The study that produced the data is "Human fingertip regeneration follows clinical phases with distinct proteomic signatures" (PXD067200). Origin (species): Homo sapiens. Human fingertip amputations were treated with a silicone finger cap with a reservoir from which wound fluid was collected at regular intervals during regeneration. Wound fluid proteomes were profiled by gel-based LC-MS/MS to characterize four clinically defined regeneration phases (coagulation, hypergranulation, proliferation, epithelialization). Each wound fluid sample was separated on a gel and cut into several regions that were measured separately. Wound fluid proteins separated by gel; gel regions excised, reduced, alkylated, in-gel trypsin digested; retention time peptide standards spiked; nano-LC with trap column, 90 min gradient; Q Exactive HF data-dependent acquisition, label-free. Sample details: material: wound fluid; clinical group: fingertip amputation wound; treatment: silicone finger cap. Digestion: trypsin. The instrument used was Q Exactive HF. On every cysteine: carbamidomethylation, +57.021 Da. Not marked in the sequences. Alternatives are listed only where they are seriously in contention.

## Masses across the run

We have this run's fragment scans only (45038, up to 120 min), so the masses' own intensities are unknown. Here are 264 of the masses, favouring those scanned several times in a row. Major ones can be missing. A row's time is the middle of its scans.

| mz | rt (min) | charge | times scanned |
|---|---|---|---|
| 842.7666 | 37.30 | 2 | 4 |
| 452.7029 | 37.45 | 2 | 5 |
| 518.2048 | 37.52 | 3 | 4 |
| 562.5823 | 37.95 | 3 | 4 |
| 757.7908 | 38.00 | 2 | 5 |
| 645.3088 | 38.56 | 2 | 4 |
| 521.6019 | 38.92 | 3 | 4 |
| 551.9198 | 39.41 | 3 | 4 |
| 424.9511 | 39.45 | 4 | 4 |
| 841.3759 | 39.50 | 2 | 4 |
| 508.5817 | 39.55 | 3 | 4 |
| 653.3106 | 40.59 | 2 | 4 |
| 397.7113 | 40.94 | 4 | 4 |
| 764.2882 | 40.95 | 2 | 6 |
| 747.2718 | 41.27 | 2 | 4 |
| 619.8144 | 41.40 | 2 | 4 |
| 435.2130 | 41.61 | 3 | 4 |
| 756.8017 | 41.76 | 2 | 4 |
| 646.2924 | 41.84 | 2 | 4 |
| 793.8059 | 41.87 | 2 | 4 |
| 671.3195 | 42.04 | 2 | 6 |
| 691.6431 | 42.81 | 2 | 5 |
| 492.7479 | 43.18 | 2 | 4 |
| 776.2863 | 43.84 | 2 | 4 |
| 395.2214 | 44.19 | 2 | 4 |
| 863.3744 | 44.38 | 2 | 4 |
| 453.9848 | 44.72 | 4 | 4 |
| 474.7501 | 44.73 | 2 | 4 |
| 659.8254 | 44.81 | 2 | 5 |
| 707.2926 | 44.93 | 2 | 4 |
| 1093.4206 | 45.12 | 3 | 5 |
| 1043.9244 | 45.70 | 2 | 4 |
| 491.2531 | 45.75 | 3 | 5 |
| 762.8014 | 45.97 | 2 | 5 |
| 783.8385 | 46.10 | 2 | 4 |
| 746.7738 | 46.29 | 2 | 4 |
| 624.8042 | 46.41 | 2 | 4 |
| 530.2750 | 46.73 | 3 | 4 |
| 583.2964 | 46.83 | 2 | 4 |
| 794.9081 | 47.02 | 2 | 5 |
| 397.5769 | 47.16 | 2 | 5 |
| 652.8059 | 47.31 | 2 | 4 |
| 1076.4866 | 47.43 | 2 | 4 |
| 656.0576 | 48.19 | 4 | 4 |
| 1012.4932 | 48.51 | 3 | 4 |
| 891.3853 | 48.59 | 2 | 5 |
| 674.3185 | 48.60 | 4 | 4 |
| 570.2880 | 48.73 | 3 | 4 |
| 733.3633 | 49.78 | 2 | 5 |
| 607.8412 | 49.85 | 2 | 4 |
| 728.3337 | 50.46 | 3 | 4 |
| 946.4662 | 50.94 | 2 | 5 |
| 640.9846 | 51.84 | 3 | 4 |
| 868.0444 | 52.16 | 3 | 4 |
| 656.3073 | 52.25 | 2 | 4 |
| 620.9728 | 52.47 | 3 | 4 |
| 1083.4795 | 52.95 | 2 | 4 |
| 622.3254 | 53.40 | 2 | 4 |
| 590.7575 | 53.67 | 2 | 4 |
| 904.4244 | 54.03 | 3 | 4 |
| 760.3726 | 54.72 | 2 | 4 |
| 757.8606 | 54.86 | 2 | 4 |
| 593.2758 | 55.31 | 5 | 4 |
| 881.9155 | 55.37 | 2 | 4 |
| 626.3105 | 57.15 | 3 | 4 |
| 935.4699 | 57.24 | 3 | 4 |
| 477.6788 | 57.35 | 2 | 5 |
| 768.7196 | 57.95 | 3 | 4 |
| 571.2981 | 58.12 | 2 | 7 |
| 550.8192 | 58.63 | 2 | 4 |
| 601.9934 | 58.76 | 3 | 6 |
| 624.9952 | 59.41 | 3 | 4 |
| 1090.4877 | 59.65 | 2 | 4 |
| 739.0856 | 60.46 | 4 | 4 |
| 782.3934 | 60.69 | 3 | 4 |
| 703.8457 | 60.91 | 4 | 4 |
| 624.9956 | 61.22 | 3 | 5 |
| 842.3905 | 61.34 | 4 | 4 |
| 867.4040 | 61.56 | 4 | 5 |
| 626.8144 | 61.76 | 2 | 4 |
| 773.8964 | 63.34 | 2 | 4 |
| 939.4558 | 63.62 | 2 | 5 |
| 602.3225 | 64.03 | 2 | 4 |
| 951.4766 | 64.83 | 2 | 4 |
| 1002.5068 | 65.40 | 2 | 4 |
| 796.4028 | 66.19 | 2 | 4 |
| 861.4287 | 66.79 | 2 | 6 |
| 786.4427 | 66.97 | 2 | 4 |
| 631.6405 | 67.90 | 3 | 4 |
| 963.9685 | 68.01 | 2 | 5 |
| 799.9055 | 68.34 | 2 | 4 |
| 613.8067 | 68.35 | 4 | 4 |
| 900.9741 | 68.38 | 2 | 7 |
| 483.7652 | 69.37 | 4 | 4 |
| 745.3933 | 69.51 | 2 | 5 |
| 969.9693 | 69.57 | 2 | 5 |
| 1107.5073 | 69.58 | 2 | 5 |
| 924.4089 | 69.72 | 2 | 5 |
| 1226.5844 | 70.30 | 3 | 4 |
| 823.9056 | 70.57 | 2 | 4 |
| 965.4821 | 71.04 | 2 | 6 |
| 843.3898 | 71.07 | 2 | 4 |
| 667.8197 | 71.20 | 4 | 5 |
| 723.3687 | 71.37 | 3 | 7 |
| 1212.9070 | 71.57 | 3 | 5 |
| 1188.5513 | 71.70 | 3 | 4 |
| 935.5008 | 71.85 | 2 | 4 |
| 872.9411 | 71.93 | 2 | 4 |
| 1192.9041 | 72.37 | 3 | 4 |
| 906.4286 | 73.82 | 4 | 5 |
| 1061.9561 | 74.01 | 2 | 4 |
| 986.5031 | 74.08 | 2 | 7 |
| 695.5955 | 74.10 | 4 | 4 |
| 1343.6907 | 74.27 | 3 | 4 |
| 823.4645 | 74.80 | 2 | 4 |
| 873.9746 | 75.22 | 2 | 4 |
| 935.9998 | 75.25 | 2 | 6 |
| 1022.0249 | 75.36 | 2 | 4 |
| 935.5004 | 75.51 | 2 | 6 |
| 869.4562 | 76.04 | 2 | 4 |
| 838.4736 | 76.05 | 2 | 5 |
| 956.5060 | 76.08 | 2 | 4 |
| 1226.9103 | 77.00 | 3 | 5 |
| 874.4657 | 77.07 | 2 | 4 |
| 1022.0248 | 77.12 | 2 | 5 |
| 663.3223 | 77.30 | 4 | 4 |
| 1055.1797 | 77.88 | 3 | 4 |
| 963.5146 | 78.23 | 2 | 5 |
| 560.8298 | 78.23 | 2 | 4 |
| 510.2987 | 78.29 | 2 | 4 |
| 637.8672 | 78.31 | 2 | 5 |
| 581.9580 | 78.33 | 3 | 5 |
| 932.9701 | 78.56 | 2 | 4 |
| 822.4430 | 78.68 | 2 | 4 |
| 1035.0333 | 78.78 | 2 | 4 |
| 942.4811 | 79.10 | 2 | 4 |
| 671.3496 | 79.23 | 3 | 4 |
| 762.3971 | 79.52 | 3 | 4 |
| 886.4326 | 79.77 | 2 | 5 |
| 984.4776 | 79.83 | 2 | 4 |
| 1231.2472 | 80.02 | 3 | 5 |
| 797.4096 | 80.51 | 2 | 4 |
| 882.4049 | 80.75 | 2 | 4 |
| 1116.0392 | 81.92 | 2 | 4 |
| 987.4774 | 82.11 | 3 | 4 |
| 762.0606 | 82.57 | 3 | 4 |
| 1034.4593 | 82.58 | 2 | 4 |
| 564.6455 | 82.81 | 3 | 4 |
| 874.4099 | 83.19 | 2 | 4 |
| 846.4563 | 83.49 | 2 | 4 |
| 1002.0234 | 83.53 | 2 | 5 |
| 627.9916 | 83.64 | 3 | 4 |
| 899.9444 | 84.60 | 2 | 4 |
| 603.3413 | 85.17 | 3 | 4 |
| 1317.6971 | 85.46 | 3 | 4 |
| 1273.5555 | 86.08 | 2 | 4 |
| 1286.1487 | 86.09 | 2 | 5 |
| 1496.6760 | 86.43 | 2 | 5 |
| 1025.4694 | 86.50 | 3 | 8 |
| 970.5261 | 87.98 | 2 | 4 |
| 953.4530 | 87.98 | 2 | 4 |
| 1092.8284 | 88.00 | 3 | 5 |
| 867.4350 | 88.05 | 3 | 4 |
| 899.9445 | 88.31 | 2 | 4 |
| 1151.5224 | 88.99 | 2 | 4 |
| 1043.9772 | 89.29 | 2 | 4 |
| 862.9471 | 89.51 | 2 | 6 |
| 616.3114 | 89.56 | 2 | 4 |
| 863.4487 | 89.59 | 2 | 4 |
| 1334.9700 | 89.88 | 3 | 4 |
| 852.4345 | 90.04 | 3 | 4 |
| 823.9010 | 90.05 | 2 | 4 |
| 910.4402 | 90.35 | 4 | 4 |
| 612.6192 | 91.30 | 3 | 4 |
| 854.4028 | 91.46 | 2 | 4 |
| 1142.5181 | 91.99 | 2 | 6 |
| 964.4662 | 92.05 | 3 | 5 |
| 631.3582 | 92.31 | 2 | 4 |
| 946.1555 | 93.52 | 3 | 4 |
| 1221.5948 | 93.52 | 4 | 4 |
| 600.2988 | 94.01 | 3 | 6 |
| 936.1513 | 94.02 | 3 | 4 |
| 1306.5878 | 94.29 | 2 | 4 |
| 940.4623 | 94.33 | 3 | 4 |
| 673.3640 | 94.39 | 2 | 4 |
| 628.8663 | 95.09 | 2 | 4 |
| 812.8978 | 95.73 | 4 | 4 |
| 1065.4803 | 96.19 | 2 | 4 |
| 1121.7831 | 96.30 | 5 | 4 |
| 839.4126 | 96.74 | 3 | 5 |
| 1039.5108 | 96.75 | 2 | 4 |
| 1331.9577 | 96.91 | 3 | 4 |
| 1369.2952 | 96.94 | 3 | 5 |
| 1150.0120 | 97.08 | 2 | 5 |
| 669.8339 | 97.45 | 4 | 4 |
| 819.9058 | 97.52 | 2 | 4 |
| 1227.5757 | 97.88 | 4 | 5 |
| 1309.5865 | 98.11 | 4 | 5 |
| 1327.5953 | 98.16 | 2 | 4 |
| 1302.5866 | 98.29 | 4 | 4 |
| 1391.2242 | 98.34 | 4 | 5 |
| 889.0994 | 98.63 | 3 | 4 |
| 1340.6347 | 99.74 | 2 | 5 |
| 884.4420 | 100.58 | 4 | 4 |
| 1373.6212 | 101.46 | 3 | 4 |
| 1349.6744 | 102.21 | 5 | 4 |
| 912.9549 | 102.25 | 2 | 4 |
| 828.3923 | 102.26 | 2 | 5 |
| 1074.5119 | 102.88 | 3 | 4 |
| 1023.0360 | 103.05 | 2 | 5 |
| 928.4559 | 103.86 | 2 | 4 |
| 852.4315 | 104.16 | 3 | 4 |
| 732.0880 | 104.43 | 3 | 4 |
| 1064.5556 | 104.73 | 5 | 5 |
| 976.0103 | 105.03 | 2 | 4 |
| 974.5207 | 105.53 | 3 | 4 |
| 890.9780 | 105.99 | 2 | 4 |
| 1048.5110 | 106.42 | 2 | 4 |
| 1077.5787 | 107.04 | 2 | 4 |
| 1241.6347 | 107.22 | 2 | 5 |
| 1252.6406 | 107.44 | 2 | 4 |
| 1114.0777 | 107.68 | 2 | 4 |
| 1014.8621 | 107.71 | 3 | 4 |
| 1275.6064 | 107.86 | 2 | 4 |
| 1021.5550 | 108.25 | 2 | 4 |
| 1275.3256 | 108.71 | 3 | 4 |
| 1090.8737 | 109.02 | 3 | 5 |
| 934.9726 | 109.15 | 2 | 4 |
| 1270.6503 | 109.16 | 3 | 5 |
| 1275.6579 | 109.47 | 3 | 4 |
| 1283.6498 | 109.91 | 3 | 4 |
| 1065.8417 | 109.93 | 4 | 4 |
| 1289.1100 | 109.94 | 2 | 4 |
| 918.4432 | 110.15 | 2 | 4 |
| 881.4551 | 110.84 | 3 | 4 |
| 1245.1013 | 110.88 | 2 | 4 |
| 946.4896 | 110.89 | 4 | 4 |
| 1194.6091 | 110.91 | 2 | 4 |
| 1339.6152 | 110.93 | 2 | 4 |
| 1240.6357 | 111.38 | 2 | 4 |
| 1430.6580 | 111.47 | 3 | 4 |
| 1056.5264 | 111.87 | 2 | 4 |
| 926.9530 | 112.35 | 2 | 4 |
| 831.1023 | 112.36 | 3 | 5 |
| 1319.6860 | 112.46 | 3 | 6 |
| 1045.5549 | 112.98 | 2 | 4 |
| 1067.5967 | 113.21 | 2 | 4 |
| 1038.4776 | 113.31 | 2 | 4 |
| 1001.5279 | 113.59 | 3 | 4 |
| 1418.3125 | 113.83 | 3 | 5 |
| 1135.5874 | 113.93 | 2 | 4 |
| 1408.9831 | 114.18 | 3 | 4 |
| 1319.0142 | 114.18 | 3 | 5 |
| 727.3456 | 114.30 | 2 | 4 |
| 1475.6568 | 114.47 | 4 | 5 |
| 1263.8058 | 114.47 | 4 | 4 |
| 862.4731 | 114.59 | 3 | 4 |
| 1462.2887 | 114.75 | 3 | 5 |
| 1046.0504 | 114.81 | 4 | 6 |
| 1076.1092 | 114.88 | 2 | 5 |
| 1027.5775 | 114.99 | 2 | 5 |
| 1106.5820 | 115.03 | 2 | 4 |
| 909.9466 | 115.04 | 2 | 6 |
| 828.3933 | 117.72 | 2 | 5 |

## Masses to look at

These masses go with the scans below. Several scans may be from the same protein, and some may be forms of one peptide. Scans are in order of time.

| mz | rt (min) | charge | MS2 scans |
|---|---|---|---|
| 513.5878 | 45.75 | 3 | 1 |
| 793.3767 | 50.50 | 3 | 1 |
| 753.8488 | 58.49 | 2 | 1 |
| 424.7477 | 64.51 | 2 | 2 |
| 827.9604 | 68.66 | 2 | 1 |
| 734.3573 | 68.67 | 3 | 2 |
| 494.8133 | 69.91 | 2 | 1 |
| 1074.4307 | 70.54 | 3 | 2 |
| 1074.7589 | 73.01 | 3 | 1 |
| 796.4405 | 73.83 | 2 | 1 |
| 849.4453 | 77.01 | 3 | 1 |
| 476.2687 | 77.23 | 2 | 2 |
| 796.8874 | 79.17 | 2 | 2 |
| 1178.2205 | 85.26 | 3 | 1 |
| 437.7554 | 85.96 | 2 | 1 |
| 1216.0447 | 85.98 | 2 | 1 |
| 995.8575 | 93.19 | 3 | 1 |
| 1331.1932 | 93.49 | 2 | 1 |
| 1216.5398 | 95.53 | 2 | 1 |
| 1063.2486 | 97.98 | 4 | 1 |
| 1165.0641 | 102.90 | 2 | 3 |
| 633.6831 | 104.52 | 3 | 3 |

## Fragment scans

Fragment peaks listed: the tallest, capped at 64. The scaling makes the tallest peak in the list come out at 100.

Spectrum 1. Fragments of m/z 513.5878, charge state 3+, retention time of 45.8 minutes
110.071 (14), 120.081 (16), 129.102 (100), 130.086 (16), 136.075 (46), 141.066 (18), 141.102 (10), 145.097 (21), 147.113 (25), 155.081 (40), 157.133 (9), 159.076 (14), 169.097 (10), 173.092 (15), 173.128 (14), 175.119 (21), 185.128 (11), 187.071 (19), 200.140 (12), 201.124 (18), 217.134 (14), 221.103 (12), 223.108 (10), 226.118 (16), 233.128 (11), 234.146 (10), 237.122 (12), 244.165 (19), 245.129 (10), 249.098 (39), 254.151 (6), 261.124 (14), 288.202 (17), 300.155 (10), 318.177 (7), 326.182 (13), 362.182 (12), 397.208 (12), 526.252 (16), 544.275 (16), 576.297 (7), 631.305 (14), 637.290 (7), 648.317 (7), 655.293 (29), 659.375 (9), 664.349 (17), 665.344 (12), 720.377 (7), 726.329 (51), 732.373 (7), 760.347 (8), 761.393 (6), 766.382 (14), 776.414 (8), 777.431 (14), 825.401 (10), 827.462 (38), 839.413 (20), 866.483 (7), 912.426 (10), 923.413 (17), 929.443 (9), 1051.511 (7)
Fragment ions:
| m/z | ion |
|---|---|
| 147.11 | y1+ |
| 318.18 | y3+ |
| 544.28 | y5+ |
| 631.31 | y6+ |
| 760.35 | y7+ |
| 923.41 | y8+ |
| 1051.51 | y9+ |
| 526.25 | y9++ |
| 648.32 | y11++ |
| 173.09 | b2+ |
| 129.10 | y1-H2O+ |
| 130.09 | y1-NH3+ |
| 155.08 | b2-H2O+ |
| 226.12 | b3-H2O+ |
| 761.39 | b7-H2O+ |
| 145.10 | a2+ |
| 120.08 | imm. F |
| 136.08 | imm. Y |
Interpretation: ATAPFKYESPENGK 0.99

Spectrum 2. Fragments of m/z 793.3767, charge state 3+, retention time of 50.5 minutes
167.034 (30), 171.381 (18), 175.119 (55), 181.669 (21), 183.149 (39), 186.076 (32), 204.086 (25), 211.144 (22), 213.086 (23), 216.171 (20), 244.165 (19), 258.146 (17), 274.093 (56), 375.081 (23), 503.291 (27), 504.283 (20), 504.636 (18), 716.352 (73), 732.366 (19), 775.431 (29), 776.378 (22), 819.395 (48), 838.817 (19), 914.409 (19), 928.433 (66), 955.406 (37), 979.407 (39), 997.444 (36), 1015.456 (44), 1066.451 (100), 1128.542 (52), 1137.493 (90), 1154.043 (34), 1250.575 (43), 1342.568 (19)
Fragment ions:
| m/z | ion |
|---|---|
| 175.12 | y1+ |
| 503.29 | y4+ |
| 732.37 | y6+ |
| 819.40 | y7+ |
| 1066.45 | y9+ |
| 1137.49 | y10+ |
| 1250.58 | y11+ |
| 914.41 | b8+ |
| 1015.46 | b9+ |
| 1128.54 | b10+ |
| 997.44 | b9-H2O+ |
Interpretation: M[+15.9949]VRPNQDGTLIASCSNDQTVR 0.90

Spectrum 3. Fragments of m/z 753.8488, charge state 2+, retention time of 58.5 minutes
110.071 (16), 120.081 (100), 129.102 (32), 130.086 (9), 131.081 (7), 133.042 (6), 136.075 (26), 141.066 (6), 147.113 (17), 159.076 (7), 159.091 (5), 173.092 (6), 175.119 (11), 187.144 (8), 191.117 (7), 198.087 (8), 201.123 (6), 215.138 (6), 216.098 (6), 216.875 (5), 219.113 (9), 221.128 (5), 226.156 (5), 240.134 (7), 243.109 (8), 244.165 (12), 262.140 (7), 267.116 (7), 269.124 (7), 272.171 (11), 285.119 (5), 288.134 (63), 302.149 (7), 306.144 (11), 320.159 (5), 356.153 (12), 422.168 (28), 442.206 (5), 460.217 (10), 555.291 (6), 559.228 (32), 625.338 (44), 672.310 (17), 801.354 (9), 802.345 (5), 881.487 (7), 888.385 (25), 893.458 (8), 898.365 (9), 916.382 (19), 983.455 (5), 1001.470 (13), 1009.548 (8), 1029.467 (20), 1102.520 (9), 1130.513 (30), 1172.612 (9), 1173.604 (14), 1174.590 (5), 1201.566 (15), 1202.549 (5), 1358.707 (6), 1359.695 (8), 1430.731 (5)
Fragment ions:
| m/z | ion |
|---|---|
| 147.11 | y1+ |
| 262.14 | y2+ |
| 422.17 | y3+ |
| 559.23 | y4+ |
| 672.31 | y5+ |
| 801.35 | y6+ |
| 888.39 | y7+ |
| 1001.47 | y8+ |
| 1130.51 | y9+ |
| 159.08 | b2+ |
| 306.14 | b3+ |
| 129.10 | y1-H2O+ |
| 130.09 | y1-NH3+ |
| 983.46 | y8-H2O+ |
| 141.07 | b2-H2O+ |
| 288.13 | b3-H2O+ |
| 131.08 | a2+ |
| 191.12 | int. FA-CO |
| 201.12 | int. LS |
| 219.11 | int. FA |
| 302.15 | int. TFA-H2O |
| 320.16 | int. TFA |
| 110.07 | imm. H |
| 120.08 | imm. F |
| 133.04 | imm. C(cam) |
Interpretation: GTFAQ[+0.9840]LSELHCDK 0.99

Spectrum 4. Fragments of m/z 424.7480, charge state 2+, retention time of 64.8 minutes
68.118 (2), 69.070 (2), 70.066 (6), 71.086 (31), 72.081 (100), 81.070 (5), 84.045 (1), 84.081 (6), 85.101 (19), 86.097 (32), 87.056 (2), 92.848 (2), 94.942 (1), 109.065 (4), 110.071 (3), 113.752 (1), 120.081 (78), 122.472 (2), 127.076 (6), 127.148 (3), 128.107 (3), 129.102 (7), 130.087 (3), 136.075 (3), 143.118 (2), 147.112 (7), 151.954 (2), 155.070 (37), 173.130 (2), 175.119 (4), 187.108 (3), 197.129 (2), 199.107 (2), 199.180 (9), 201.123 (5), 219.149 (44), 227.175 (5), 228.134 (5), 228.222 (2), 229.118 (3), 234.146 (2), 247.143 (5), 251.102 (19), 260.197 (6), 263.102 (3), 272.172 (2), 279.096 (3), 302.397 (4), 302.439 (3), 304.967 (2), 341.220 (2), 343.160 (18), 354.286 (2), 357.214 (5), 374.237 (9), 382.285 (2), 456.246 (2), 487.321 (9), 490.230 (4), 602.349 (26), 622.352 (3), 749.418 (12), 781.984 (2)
Fragment ions:
| m/z | ion |
|---|---|
| 147.11 | y1+ |
| 260.20 | y2+ |
| 374.24 | y3+ |
| 487.32 | y4+ |
| 602.35 | y5+ |
| 749.42 | y6+ |
| 247.14 | b2+ |
| 129.10 | y1-H2O+ |
| 130.09 | y1-NH3+ |
| 357.21 | y3-NH3+ |
| 219.15 | a2+ |
| 201.12 | int. DI-CO |
| 228.13 | int. IN |
| 229.12 | int. DI |
| 263.10 | int. FD |
| 341.22 | int. INL |
| 343.16 | int. DIN |
| 456.25 | int. DINL |
| 490.23 | int. FDIN |
| 72.08 | imm. V |
| 84.08 | imm. K-NH3 |
| 86.10 | imm. L/I |
| 87.06 | imm. N |
| 120.08 | imm. F |
Interpretation: VFDINLK 0.99

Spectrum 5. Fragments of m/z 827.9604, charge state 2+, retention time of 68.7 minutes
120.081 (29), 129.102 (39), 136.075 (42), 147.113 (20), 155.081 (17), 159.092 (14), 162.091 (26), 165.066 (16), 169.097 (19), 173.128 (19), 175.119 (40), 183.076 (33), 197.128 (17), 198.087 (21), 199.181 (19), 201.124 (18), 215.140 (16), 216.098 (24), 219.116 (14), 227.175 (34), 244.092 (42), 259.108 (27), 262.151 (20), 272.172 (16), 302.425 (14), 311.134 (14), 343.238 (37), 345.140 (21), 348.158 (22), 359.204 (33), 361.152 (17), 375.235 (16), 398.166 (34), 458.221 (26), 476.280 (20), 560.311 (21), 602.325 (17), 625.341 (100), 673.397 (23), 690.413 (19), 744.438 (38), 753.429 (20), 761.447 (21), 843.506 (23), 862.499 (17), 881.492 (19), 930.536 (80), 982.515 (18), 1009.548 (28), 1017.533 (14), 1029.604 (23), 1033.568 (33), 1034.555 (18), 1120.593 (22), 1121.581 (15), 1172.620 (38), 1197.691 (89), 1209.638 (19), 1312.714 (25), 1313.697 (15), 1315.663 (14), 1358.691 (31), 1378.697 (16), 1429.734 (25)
Fragment ions:
| m/z | ion |
|---|---|
| 175.12 | y1+ |
| 375.24 | y3+ |
| 560.31 | y5+ |
| 673.40 | y6+ |
| 744.44 | y7+ |
| 843.51 | y8+ |
| 930.54 | y9+ |
| 1029.60 | y10+ |
| 1197.69 | y12+ |
| 1312.71 | y13+ |
| 215.14 | b2+ |
| 458.22 | b4+ |
| 982.52 | b10+ |
| 197.13 | b2-H2O+ |
| 345.14 | int. TQD |
Interpretation: LTQDPAVSVALGQTVR 0.99

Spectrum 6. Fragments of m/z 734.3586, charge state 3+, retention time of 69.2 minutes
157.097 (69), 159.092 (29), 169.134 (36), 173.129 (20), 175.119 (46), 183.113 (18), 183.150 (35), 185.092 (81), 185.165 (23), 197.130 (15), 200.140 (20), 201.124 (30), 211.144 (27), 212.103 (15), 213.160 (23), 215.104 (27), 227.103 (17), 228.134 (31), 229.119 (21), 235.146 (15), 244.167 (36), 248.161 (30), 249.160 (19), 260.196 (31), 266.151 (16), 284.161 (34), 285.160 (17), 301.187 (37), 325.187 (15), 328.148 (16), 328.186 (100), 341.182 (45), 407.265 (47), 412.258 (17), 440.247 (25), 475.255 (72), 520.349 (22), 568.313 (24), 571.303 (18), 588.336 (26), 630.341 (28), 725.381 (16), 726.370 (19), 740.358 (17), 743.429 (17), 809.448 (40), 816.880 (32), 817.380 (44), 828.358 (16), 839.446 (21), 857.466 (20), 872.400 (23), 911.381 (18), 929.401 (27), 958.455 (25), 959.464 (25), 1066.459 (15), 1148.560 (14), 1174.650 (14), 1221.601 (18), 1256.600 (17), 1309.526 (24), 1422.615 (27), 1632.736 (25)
Fragment ions: -
Interpretation: unknown

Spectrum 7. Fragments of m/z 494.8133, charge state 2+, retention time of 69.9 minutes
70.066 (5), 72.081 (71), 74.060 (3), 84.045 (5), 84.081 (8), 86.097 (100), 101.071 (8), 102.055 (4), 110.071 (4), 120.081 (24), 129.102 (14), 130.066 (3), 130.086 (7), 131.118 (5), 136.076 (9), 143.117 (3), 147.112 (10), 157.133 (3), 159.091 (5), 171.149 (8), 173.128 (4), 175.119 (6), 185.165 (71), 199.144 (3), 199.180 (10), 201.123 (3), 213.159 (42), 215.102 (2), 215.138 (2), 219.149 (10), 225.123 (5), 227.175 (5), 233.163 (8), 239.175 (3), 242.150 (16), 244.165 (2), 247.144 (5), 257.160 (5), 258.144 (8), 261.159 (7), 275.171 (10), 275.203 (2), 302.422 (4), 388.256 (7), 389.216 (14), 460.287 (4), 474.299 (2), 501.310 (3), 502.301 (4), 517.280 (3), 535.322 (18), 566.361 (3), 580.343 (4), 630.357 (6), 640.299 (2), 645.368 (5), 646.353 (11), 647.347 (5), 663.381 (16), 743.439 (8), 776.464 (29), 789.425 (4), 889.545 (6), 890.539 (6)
Fragment ions:
| m/z | ion |
|---|---|
| 147.11 | y1+ |
| 275.17 | y2+ |
| 388.26 | y3+ |
| 535.32 | y4+ |
| 663.38 | y5+ |
| 776.46 | y6+ |
| 889.55 | y7+ |
| 213.16 | b2+ |
| 129.10 | y1-H2O+ |
| 130.09 | y1-NH3+ |
| 257.16 | y2-H2O+ |
| 258.14 | y2-NH3+ |
| 646.35 | y5-NH3+ |
| 185.17 | a2+ |
| 199.18 | int. LI-CO |
| 227.18 | int. LI |
| 233.16 | int. FL-CO |
| 242.15 | int. IQ |
| 261.16 | int. FL |
| 389.22 | int. IQF |
| 502.30 | int. LIQF |
| 72.08 | imm. V |
| 84.05 | imm. Q-NH3 |
| 84.08 | imm. K-NH3 |
| 86.10 | imm. L/I |
| 101.07 | imm. Q |
| 120.08 | imm. F |
Interpretation: VLIQFLQK 0.99

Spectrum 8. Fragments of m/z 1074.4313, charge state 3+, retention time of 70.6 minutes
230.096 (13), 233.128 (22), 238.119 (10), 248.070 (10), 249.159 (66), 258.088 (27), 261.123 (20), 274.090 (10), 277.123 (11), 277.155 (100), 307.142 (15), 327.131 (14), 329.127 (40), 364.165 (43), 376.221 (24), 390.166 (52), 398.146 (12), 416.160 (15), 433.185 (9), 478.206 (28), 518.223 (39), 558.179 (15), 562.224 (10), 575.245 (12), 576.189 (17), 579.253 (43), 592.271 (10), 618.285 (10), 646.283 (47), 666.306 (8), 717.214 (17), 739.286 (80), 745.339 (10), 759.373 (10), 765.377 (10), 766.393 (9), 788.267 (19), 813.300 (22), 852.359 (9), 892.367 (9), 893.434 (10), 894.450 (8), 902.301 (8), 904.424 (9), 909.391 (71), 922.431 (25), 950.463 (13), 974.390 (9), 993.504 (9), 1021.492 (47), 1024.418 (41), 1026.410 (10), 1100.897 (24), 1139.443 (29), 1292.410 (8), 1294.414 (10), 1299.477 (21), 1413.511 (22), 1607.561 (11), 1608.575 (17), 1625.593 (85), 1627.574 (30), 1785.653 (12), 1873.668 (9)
Fragment ions:
| m/z | ion |
|---|---|
| 307.14 | y2+ |
| 364.17 | y3+ |
| 478.21 | y4+ |
| 579.25 | y5+ |
| 739.29 | y6+ |
| 852.36 | y7+ |
| 909.39 | y8+ |
| 1024.42 | y9+ |
| 1139.44 | y10+ |
| 1299.48 | y11+ |
| 1413.51 | y12+ |
| 1625.59 | y14+ |
| 813.30 | y14++ |
| 1785.65 | y15+ |
| 1100.90 | y19++ |
| 277.16 | b2+ |
| 376.22 | b3+ |
| 765.38 | b6+ |
| 893.43 | b7+ |
| 950.46 | b8+ |
| 1021.49 | b9+ |
| 562.22 | y5-NH3+ |
| 892.37 | y8-NH3+ |
| 1607.56 | y14-H2O+ |
| 1608.58 | y14-NH3+ |
| 249.16 | a2+ |
| 993.50 | a9+ |
| 230.10 | int. PC-CO |
| 233.13 | int. PY-CO |
| 248.07 | int. SC |
| 258.09 | int. PC |
| 261.12 | int. PY |
| 327.13 | int. PDN |
| 329.13 | int. APC |
| 390.17 | int. PYE |
| 416.16 | int. PCAS |
| 518.22 | int. PYEQ |
| 575.25 | int. PYEQG |
| 576.19 | int. PCASC |
| 646.28 | int. PYEQGA |
| 717.21 | int. PDNCDD |
Interpretation: LYVPYEQGAPCASCPDNCDDGLCTNGCK 0.99

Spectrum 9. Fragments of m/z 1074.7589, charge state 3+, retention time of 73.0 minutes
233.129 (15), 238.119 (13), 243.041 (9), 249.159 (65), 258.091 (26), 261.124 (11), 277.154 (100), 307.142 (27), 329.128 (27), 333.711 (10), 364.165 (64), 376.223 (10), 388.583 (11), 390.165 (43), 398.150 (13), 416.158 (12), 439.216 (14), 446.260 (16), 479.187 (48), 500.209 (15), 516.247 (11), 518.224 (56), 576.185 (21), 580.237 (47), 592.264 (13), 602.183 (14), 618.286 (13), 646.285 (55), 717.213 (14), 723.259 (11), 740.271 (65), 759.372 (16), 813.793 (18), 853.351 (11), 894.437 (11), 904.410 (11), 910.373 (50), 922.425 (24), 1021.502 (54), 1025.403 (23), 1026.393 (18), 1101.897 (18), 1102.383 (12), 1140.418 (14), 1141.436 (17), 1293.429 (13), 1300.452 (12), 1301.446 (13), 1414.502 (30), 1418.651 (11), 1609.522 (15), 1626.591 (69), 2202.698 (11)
Against scan 8, the neutral mass is about 0.98 Da heavier. The peaks in common include scan 8's b2+, b3+, b9+, y2+ and y3+. Shifted by that mass: that scan's y4+ to 479.19, y5+ to 580.24, y6+ to 740.27, y7+ to 853.35, y8+ to 910.37.
Fragment ions:
| m/z | ion |
|---|---|
| 307.14 | y2+ |
| 364.17 | y3+ |
| 479.19 | y4+ |
| 580.24 | y5+ |
| 740.27 | y6+ |
| 853.35 | y7+ |
| 910.37 | y8+ |
| 1025.40 | y9+ |
| 1140.42 | y10+ |
| 1300.45 | y11+ |
| 1414.50 | y12+ |
| 1626.59 | y14+ |
| 813.79 | y14++ |
| 277.15 | b2+ |
| 376.22 | b3+ |
| 1021.50 | b9+ |
| 1418.65 | b13-H2O+ |
| 249.16 | a2+ |
| 233.13 | int. PY-CO |
| 258.09 | int. PC |
| 261.12 | int. PY |
| 329.13 | int. APC |
| 390.17 | int. PYE |
| 416.16 | int. PCAS |
| 518.22 | int. PYEQ |
| 576.19 | int. PCASC |
| 602.18 | int. PDNCD |
| 646.29 | int. PYEQGA |
| 717.21 | int. PDNCDD |
| 1301.45 | y11+ iso1 |
Interpretation: LYVPYEQGAPCASCPDNCDDGLCTN[+0.9840]GCK 0.99

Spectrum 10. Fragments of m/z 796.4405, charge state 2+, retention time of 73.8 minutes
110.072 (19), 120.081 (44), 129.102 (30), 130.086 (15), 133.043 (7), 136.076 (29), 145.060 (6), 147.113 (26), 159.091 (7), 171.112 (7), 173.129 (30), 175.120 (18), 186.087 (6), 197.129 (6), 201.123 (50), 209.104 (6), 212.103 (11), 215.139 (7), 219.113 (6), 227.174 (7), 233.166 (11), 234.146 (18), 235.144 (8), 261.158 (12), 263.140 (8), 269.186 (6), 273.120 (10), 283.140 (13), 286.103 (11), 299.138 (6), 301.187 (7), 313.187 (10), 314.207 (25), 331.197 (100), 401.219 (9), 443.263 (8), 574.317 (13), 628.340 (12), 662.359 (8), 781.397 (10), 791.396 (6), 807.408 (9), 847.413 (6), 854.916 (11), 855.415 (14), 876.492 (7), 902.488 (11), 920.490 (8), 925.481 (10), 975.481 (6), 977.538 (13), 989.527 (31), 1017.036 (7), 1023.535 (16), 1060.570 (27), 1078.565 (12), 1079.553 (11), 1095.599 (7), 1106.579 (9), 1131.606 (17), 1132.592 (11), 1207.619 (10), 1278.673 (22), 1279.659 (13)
Fragment ions:
| m/z | ion |
|---|---|
| 147.11 | y1+ |
| 234.15 | y2+ |
| 876.49 | y8+ |
| 977.54 | y9+ |
| 1078.57 | y10+ |
| 401.22 | b4+ |
| 129.10 | y1-H2O+ |
| 130.09 | y1-NH3+ |
| 1060.57 | y10-H2O+ |
Interpretation: TAR[+0.9840]AITTRSGQTLSK 0.35

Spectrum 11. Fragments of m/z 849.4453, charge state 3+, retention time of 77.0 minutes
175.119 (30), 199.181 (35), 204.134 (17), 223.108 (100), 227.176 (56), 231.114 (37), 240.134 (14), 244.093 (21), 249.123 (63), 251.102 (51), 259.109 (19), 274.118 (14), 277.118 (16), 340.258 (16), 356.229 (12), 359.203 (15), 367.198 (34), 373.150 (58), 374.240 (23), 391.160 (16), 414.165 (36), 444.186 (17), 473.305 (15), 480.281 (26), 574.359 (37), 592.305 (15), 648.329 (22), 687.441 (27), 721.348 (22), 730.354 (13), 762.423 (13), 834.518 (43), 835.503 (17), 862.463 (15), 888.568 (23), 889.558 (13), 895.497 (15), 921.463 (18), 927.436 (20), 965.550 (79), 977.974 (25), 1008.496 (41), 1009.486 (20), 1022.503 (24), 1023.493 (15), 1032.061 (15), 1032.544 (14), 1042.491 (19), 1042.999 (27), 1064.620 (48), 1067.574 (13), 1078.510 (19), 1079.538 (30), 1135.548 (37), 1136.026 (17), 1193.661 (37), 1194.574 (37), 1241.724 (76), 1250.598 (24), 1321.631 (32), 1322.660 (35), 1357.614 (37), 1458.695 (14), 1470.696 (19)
Fragment ions:
| m/z | ion |
|---|---|
| 204.13 | y2+ |
| 367.20 | y3+ |
| 480.28 | y4+ |
| 1241.72 | y12+ |
| 251.10 | b2+ |
| 414.17 | b3+ |
| 223.11 | a2+ |
Interpretation: SYYASWYQQKPGQAPVLVIYGK 0.90

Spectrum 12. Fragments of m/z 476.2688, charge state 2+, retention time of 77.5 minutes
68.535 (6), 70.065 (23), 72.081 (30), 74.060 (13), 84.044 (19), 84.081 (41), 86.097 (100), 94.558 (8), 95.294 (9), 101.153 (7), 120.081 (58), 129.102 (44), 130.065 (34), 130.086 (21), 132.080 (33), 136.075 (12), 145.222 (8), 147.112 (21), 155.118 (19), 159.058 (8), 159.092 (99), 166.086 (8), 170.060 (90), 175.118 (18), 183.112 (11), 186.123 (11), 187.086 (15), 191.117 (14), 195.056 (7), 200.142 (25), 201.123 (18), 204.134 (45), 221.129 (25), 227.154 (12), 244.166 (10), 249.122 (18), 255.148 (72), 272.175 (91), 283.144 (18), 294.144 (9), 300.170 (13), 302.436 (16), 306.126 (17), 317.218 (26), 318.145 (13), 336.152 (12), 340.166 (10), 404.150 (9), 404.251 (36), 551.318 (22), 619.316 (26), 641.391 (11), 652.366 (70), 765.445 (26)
Fragment ions:
| m/z | ion |
|---|---|
| 147.11 | y1+ |
| 204.13 | y2+ |
| 317.22 | y3+ |
| 404.25 | y4+ |
| 551.32 | y5+ |
| 652.37 | y6+ |
| 765.45 | y7+ |
| 300.17 | b2+ |
| 129.10 | y1-H2O+ |
| 130.09 | y1-NH3+ |
| 186.12 | y2-H2O+ |
| 272.18 | a2+ |
| 183.11 | int. SL-H2O |
| 201.12 | int. SL |
| 221.13 | int. TF-CO |
| 249.12 | int. TF |
| 318.15 | int. TFS-H2O |
| 336.15 | int. TFS |
| 74.06 | imm. T |
| 84.08 | imm. K-NH3 |
| 86.10 | imm. L/I |
| 120.08 | imm. F |
| 159.09 | imm. W |
Interpretation: WLTFSLGK 0.99

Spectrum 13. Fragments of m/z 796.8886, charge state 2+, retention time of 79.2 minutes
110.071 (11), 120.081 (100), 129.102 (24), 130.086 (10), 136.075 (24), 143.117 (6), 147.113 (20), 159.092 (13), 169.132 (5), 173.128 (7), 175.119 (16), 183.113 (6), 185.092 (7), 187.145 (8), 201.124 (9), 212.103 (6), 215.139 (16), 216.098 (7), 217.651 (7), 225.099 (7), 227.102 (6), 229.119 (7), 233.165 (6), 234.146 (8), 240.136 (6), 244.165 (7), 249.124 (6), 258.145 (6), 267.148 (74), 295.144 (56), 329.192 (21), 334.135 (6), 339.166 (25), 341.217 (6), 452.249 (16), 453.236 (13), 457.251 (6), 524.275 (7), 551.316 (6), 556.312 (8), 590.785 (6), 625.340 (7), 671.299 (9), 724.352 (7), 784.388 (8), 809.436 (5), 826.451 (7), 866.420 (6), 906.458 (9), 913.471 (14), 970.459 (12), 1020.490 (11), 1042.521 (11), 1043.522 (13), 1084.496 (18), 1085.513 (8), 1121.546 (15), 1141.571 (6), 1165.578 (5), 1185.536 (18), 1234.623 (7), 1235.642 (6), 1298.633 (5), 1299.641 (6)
Fragment ions:
| m/z | ion |
|---|---|
| 147.11 | y1+ |
| 524.28 | y4+ |
| 671.30 | y5+ |
| 784.39 | y6+ |
| 970.46 | y8+ |
| 1084.50 | y9+ |
| 1185.54 | y10+ |
| 1298.63 | y11+ |
| 295.14 | b2+ |
| 129.10 | y1-H2O+ |
| 130.09 | y1-NH3+ |
| 258.15 | y2-H2O+ |
| 906.46 | y8-CH4SO+ |
| 1121.55 | y10-CH4SO+ |
| 1234.62 | y11-CH4SO+ |
| 267.15 | a2+ |
| 187.15 | int. LT-CO |
| 215.14 | int. LT |
| 216.10 | int. TN |
| 249.12 | int. TF |
| 120.08 | imm. F |
| 1299.64 | y11+ iso1 |
Interpretation: FFLTNGEIM[+15.9949]TFEK 0.99

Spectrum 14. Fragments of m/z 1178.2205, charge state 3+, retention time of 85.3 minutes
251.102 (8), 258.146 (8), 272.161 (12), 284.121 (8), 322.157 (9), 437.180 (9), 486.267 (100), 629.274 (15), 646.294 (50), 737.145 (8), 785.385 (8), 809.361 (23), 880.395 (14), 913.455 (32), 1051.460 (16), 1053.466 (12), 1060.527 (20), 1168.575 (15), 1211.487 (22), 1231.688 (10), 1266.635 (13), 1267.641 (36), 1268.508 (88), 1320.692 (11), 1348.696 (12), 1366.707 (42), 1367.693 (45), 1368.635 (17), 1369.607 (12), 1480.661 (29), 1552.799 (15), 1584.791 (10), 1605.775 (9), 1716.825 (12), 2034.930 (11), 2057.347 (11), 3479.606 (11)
Fragment ions:
| m/z | ion |
|---|---|
| 486.27 | y4+ |
| 646.29 | y5+ |
| 809.36 | y6+ |
| 880.40 | y7+ |
| 1051.46 | y9+ |
| 1211.49 | y10+ |
| 1268.51 | y11+ |
| 1480.66 | y13+ |
| 1168.58 | b11+ |
| 1267.64 | b12+ |
| 1366.71 | b13+ |
| 1552.80 | b14+ |
| 258.15 | y2-NH3+ |
| 629.27 | y5-NH3+ |
| 1348.70 | b13-H2O+ |
| 251.10 | int. YS |
| 437.18 | int. WYS |
Interpretation: TPNAVVGHYTQVVWYSSYLVGCGNAYCPNQK 0.90

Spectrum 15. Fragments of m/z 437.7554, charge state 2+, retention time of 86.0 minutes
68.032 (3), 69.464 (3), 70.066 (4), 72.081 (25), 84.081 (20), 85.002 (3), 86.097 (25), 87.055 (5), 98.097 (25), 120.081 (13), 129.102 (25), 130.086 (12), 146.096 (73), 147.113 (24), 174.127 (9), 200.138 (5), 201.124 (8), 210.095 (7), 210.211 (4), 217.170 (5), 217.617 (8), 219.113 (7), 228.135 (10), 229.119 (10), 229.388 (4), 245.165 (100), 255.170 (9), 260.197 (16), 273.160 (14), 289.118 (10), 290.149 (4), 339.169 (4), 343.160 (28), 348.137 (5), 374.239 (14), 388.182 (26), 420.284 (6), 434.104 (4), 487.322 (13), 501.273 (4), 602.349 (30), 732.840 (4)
Relative to scan 4, this peptide measures about 26.01 Da heavier. The peaks in common include scan 4's y1+, y2+, y3+, y4+ and y5+. Shifted by that mass: scan 4's b2+ to 273.16.
Fragment ions:
| m/z | ion |
|---|---|
| 147.11 | y1+ |
| 260.20 | y2+ |
| 374.24 | y3+ |
| 487.32 | y4+ |
| 602.35 | y5+ |
| 273.16 | b2+ |
| 388.18 | b3+ |
| 501.27 | b4+ |
| 129.10 | y1-H2O+ |
| 130.09 | y1-NH3+ |
| 98.10 | a1+ |
| 245.17 | a2+ |
| 200.14 | int. IN-CO |
| 201.12 | int. DI-CO |
| 228.14 | int. IN |
| 229.12 | int. DI |
| 343.16 | int. DIN |
| 72.08 | imm. V |
| 84.08 | imm. K-NH3 |
| 86.10 | imm. L/I |
| 87.06 | imm. N |
| 120.08 | imm. F |
Interpretation: [+26.0157]-VFDINLK 0.85

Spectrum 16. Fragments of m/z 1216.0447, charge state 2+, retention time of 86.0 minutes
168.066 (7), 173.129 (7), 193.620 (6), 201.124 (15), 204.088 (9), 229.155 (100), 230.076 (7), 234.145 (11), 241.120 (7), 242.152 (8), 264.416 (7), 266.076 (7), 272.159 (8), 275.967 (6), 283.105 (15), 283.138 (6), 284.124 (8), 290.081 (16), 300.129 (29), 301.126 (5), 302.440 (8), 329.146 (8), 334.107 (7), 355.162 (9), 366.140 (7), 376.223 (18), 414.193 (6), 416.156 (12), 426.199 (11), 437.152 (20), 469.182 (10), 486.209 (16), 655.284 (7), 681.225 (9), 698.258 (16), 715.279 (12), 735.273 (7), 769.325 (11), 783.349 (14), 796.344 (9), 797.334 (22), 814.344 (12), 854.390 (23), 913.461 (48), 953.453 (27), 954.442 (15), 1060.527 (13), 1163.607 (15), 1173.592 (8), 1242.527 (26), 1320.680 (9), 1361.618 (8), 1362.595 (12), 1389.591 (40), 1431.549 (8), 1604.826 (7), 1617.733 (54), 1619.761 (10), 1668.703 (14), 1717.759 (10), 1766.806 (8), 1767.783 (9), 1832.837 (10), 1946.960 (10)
Fragment ions:
| m/z | ion |
|---|---|
| 229.16 | y2+ |
| 376.22 | y3+ |
| 1617.73 | y14+ |
| 300.13 | b3+ |
| 486.21 | b4+ |
| 715.28 | b6+ |
| 814.34 | b7+ |
| 1766.81 | b16+ |
| 283.11 | b3-NH3+ |
| 469.18 | b4-NH3+ |
| 698.26 | b6-NH3+ |
| 796.34 | b7-H2O+ |
| 329.15 | int. NDV |
| 416.16 | int. WND |
| 426.20 | int. NDVP |
| 437.15 | int. CEF |
Interpretation: NGQWNDVPCSTSHLAVCEFPI 0.90

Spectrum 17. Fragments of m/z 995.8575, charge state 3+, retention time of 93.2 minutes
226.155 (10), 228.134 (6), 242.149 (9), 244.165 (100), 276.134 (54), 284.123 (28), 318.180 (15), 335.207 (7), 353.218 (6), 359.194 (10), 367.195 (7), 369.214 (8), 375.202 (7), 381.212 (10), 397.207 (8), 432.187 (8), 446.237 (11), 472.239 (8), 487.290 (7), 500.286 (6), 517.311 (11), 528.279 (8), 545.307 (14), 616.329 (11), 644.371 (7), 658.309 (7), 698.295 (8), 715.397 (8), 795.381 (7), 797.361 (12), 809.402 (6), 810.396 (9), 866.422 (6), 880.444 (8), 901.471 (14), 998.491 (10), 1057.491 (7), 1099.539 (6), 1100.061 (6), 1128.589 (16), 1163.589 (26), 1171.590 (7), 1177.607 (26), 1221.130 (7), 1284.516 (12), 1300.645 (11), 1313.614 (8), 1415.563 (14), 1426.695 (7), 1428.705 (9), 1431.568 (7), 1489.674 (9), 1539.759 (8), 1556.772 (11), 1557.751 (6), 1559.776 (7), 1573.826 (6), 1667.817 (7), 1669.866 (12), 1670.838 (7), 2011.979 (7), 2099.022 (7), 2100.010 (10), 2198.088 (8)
Fragment ions:
| m/z | ion |
|---|---|
| 244.17 | y2+ |
| 359.19 | y3+ |
| 487.29 | y4+ |
| 616.33 | y5+ |
| 715.40 | y6+ |
| 901.47 | y7+ |
| 1128.59 | y9+ |
| 1300.65 | y11+ |
| 1428.71 | y12+ |
| 1556.77 | y13+ |
| 1669.87 | y14+ |
| 2198.09 | y19+ |
| 1171.59 | y21++ |
| 1221.13 | y22++ |
| 318.18 | b3+ |
| 446.24 | b4+ |
| 545.31 | b5+ |
| 644.37 | b6+ |
| 226.16 | y2-H2O+ |
| 1539.76 | y13-NH3+ |
| 528.28 | b5-NH3+ |
| 517.31 | a5+ |
| 375.20 | int. FQV |
| 472.24 | int. VEKD |
Interpretation: GLFQVVSGGMVLQLQQGDQVWVEKDPK 0.99

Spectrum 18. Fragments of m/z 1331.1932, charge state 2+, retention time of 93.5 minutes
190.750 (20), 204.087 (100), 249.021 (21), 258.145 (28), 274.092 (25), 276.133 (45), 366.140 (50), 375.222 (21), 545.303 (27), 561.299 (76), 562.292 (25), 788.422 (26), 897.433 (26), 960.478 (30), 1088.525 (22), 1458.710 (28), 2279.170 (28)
Fragment ions:
| m/z | ion |
|---|---|
| 375.22 | y3+ |
| 561.30 | y4+ |
| 960.48 | y8+ |
| 1088.53 | y9+ |
| 545.30 | b5+ |
| 788.42 | b8+ |
| 258.15 | y2-H2O+ |
Interpretation: GLFQVVSGGM[+15.9949]VLQLQQGDQVWVEK 0.90

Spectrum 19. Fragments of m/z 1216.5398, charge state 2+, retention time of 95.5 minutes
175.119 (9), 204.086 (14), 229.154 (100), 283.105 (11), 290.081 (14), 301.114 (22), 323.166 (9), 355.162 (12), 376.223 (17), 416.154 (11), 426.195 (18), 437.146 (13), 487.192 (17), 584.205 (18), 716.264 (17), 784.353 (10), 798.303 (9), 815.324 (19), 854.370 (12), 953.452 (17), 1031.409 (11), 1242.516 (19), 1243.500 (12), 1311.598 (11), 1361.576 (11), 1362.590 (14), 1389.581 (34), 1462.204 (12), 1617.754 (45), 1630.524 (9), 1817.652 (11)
Compared with scan 16, this peptide measures about 0.99 Da heavier. Recurring here: that scan's y2+, y3+ and y14+. Shifted by that mass: scan 16's b3+ to 301.11, b4+ to 487.19, b6+ to 716.26, b7+ to 815.32.
Fragment ions:
| m/z | ion |
|---|---|
| 229.15 | y2+ |
| 376.22 | y3+ |
| 1617.75 | y14+ |
| 301.11 | b3+ |
| 487.19 | b4+ |
| 716.26 | b6+ |
| 815.32 | b7+ |
| 283.11 | b3-H2O+ |
| 584.21 | b5-NH3+ |
| 798.30 | b7-NH3+ |
| 290.08 | int. CE |
| 416.15 | int. WND |
| 426.20 | int. NDVP |
| 437.15 | int. CEF |
Interpretation: N[+0.9840]GQWNDVPCSTSHLAVCEFPI 0.80 or NGQ[+0.9840]WNDVPCSTSHLAVCEFPI 0.05
Localization is not certain.

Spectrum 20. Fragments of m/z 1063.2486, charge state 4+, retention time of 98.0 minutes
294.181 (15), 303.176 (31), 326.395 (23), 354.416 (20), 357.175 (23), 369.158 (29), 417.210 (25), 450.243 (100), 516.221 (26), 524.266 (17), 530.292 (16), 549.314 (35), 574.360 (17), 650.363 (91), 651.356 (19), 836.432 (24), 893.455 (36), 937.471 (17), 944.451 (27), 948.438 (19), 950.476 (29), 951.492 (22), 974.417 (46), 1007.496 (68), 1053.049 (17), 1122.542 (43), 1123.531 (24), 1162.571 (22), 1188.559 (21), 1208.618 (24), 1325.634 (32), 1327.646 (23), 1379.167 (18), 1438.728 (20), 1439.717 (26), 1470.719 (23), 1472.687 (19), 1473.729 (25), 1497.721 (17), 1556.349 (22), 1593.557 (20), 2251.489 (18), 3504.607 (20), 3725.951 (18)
Fragment ions:
| m/z | ion |
|---|---|
| 303.18 | y2+ |
| 450.24 | y3+ |
| 549.31 | y4+ |
| 650.36 | y5+ |
| 836.43 | y6+ |
| 893.46 | y7+ |
| 950.48 | y8+ |
| 1007.50 | y9+ |
| 1122.54 | y10+ |
| 948.44 | b8+ |
| 1162.57 | b10+ |
| 1325.63 | b11+ |
| 1438.73 | b12+ |
Interpretation: GYFLSGWHTIYLPDCRPLTVLCDM[+15.9949]DTDGGGWTVFQR 0.90

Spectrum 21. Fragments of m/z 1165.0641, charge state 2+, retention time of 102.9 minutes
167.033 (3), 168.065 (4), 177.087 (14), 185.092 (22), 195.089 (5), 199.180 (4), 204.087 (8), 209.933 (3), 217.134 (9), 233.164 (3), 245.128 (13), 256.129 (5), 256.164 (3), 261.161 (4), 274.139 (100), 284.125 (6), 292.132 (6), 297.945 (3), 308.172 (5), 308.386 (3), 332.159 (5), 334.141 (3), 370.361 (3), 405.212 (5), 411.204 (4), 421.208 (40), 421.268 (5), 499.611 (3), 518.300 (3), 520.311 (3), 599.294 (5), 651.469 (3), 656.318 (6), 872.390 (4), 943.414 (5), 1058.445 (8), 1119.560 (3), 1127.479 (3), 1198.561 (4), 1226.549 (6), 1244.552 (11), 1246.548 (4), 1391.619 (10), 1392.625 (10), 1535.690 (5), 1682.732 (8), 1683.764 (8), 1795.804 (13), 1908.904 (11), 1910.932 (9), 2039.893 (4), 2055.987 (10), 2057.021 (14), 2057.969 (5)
Fragment ions:
| m/z | ion |
|---|---|
| 177.09 | y2+ |
| 274.14 | y3+ |
| 421.21 | y4+ |
| 195.09 | b2+ |
| 308.17 | b3+ |
| 599.29 | b5+ |
| 656.32 | b6+ |
| 872.39 | b8+ |
| 943.41 | b9+ |
| 1058.45 | b10+ |
| 1244.55 | b12+ |
| 1391.62 | b13+ |
| 1535.69 | b15+ |
| 1682.73 | b16+ |
| 1795.80 | b17+ |
| 1908.90 | b18+ |
| 2055.99 | b19+ |
| 256.13 | y3-H2O+ |
| 1127.48 | b11-H2O+ |
| 1226.55 | b12-H2O+ |
| 185.09 | int. PS |
| 217.13 | int. FP-CO |
| 233.16 | int. FL-CO |
| 245.13 | int. FP |
| 261.16 | int. FL |
| 332.16 | int. FPS |
| 405.21 | int. IYQ |
| 1392.63 | b13+ iso1 |
Interpretation: GHIYQGSEADSVFSGFLIFPSA 0.99

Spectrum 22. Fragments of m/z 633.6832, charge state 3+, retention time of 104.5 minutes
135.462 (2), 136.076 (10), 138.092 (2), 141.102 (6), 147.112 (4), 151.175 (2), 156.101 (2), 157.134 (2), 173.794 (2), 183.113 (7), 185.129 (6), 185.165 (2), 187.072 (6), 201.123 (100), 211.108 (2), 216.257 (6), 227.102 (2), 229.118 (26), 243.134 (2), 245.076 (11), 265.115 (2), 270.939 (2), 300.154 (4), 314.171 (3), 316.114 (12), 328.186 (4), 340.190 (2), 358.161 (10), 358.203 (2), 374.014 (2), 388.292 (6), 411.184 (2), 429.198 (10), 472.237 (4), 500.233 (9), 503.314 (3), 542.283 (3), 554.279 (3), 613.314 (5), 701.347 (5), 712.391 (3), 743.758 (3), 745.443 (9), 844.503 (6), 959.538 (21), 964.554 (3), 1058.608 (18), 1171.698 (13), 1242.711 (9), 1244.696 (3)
Fragment ions:
| m/z | ion |
|---|---|
| 147.11 | y1+ |
| 388.29 | y3+ |
| 503.31 | y4+ |
| 745.44 | y6+ |
| 844.50 | y7+ |
| 959.54 | y8+ |
| 1058.61 | y9+ |
| 1171.70 | y10+ |
| 229.12 | b2+ |
| 300.15 | b3+ |
| 211.11 | b2-H2O+ |
| 201.12 | a2+ |
| 157.13 | int. LA-CO |
| 185.13 | int. LA |
| 187.07 | int. AD |
| 243.13 | int. EL |
| 245.08 | int. DE |
| 314.17 | int. ELA |
| 316.11 | int. ADE |
| 328.19 | int. LVD |
| 358.16 | int. DEL |
| 429.20 | int. LADE |
Interpretation: DLADELALVDVIEDKLK 0.98

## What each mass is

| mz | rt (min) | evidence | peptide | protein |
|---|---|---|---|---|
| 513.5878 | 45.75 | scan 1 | ATAPFKYESPENGK | MNDA |
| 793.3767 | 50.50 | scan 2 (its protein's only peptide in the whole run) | M[+15.9949]VRPNQDGTLIASCSNDQTVR | PAFAH1B1 (rests on one peptide) |
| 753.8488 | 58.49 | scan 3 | GTFAQ[+0.9840]LSELHCDK | HBG2 (or a close relative) |
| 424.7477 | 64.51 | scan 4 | VFDINLK | MNDA |
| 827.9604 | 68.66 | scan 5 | LTQDPAVSVALGQTVR | IGLV3-19 |
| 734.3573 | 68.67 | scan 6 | no label | - |
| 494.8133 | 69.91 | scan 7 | VLIQFLQK | IL6 |
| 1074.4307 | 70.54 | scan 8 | LYVPYEQGAPCASCPDNCDDGLCTNGCK | CRISP3 |
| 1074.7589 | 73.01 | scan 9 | LYVPYEQGAPCASCPDNCDDGLCTN[+0.9840]GCK | CRISP3 |
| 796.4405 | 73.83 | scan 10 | TAR[+0.9840]AITTRSGQTLSK (only a guess) | PRG4, if the peptide is right |
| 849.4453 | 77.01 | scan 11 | SYYASWYQQKPGQAPVLVIYGK | IGLV3-19 |
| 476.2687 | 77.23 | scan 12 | WLTFSLGK | MBL2 |
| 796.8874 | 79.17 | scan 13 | FFLTNGEIM[+15.9949]TFEK | MBL2 |
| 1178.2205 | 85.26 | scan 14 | TPNAVVGHYTQVVWYSSYLVGCGNAYCPNQK | CRISP3 |
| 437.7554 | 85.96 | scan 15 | [+26.0157]-VFDINLK | MNDA |
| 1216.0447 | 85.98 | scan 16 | NGQWNDVPCSTSHLAVCEFPI | MBL2 |
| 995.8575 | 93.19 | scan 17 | GLFQVVSGGMVLQLQQGDQVWVEKDPK | C1QA |
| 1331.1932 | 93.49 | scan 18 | GLFQVVSGGM[+15.9949]VLQLQQGDQVWVEK | C1QA |
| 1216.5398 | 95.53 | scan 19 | N[+0.9840]GQWNDVPCSTSHLAVCEFPI (site uncertain) | MBL2 |
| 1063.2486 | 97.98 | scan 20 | GYFLSGWHTIYLPDCRPLTVLCDM[+15.9949]DTDGGGWTVFQR | FCN1 |
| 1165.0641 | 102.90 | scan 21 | GHIYQGSEADSVFSGFLIFPSA | C1QA |
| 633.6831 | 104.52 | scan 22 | DLADELALVDVIEDKLK | LDHA |

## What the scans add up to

- Scans 1, 4 and 15: 2 peptides of Myeloid cell nuclear differentiation antigen (MNDA, P41218). These scans cover residues 219-232 and 251-257 of its 407 residues.
- Scans 5 and 11: 2 peptides of Immunoglobulin lambda variable 3-19 (IGLV3-19, P01714). These scans cover residues 23-38 and 48-69 of its 112 residues.
- Scans 8, 9 and 14: 2 peptides of Cysteine-rich secretory protein 3 (CRISP3, P54108). These scans cover residues 131-161 and 181-208 of its 245 residues.
- Scans 12, 13, 16 and 19: 3 peptides of Mannose-binding protein C (MBL2, P11226). These scans cover residues 125-132, 138-150 and 228-248 of its 248 residues.
- Scans 17, 18 and 21: 3 peptides of Complement C1q subcomponent subunit A (C1QA, P02745). These scans cover residues 196-222 and 224-245 of its 245 residues.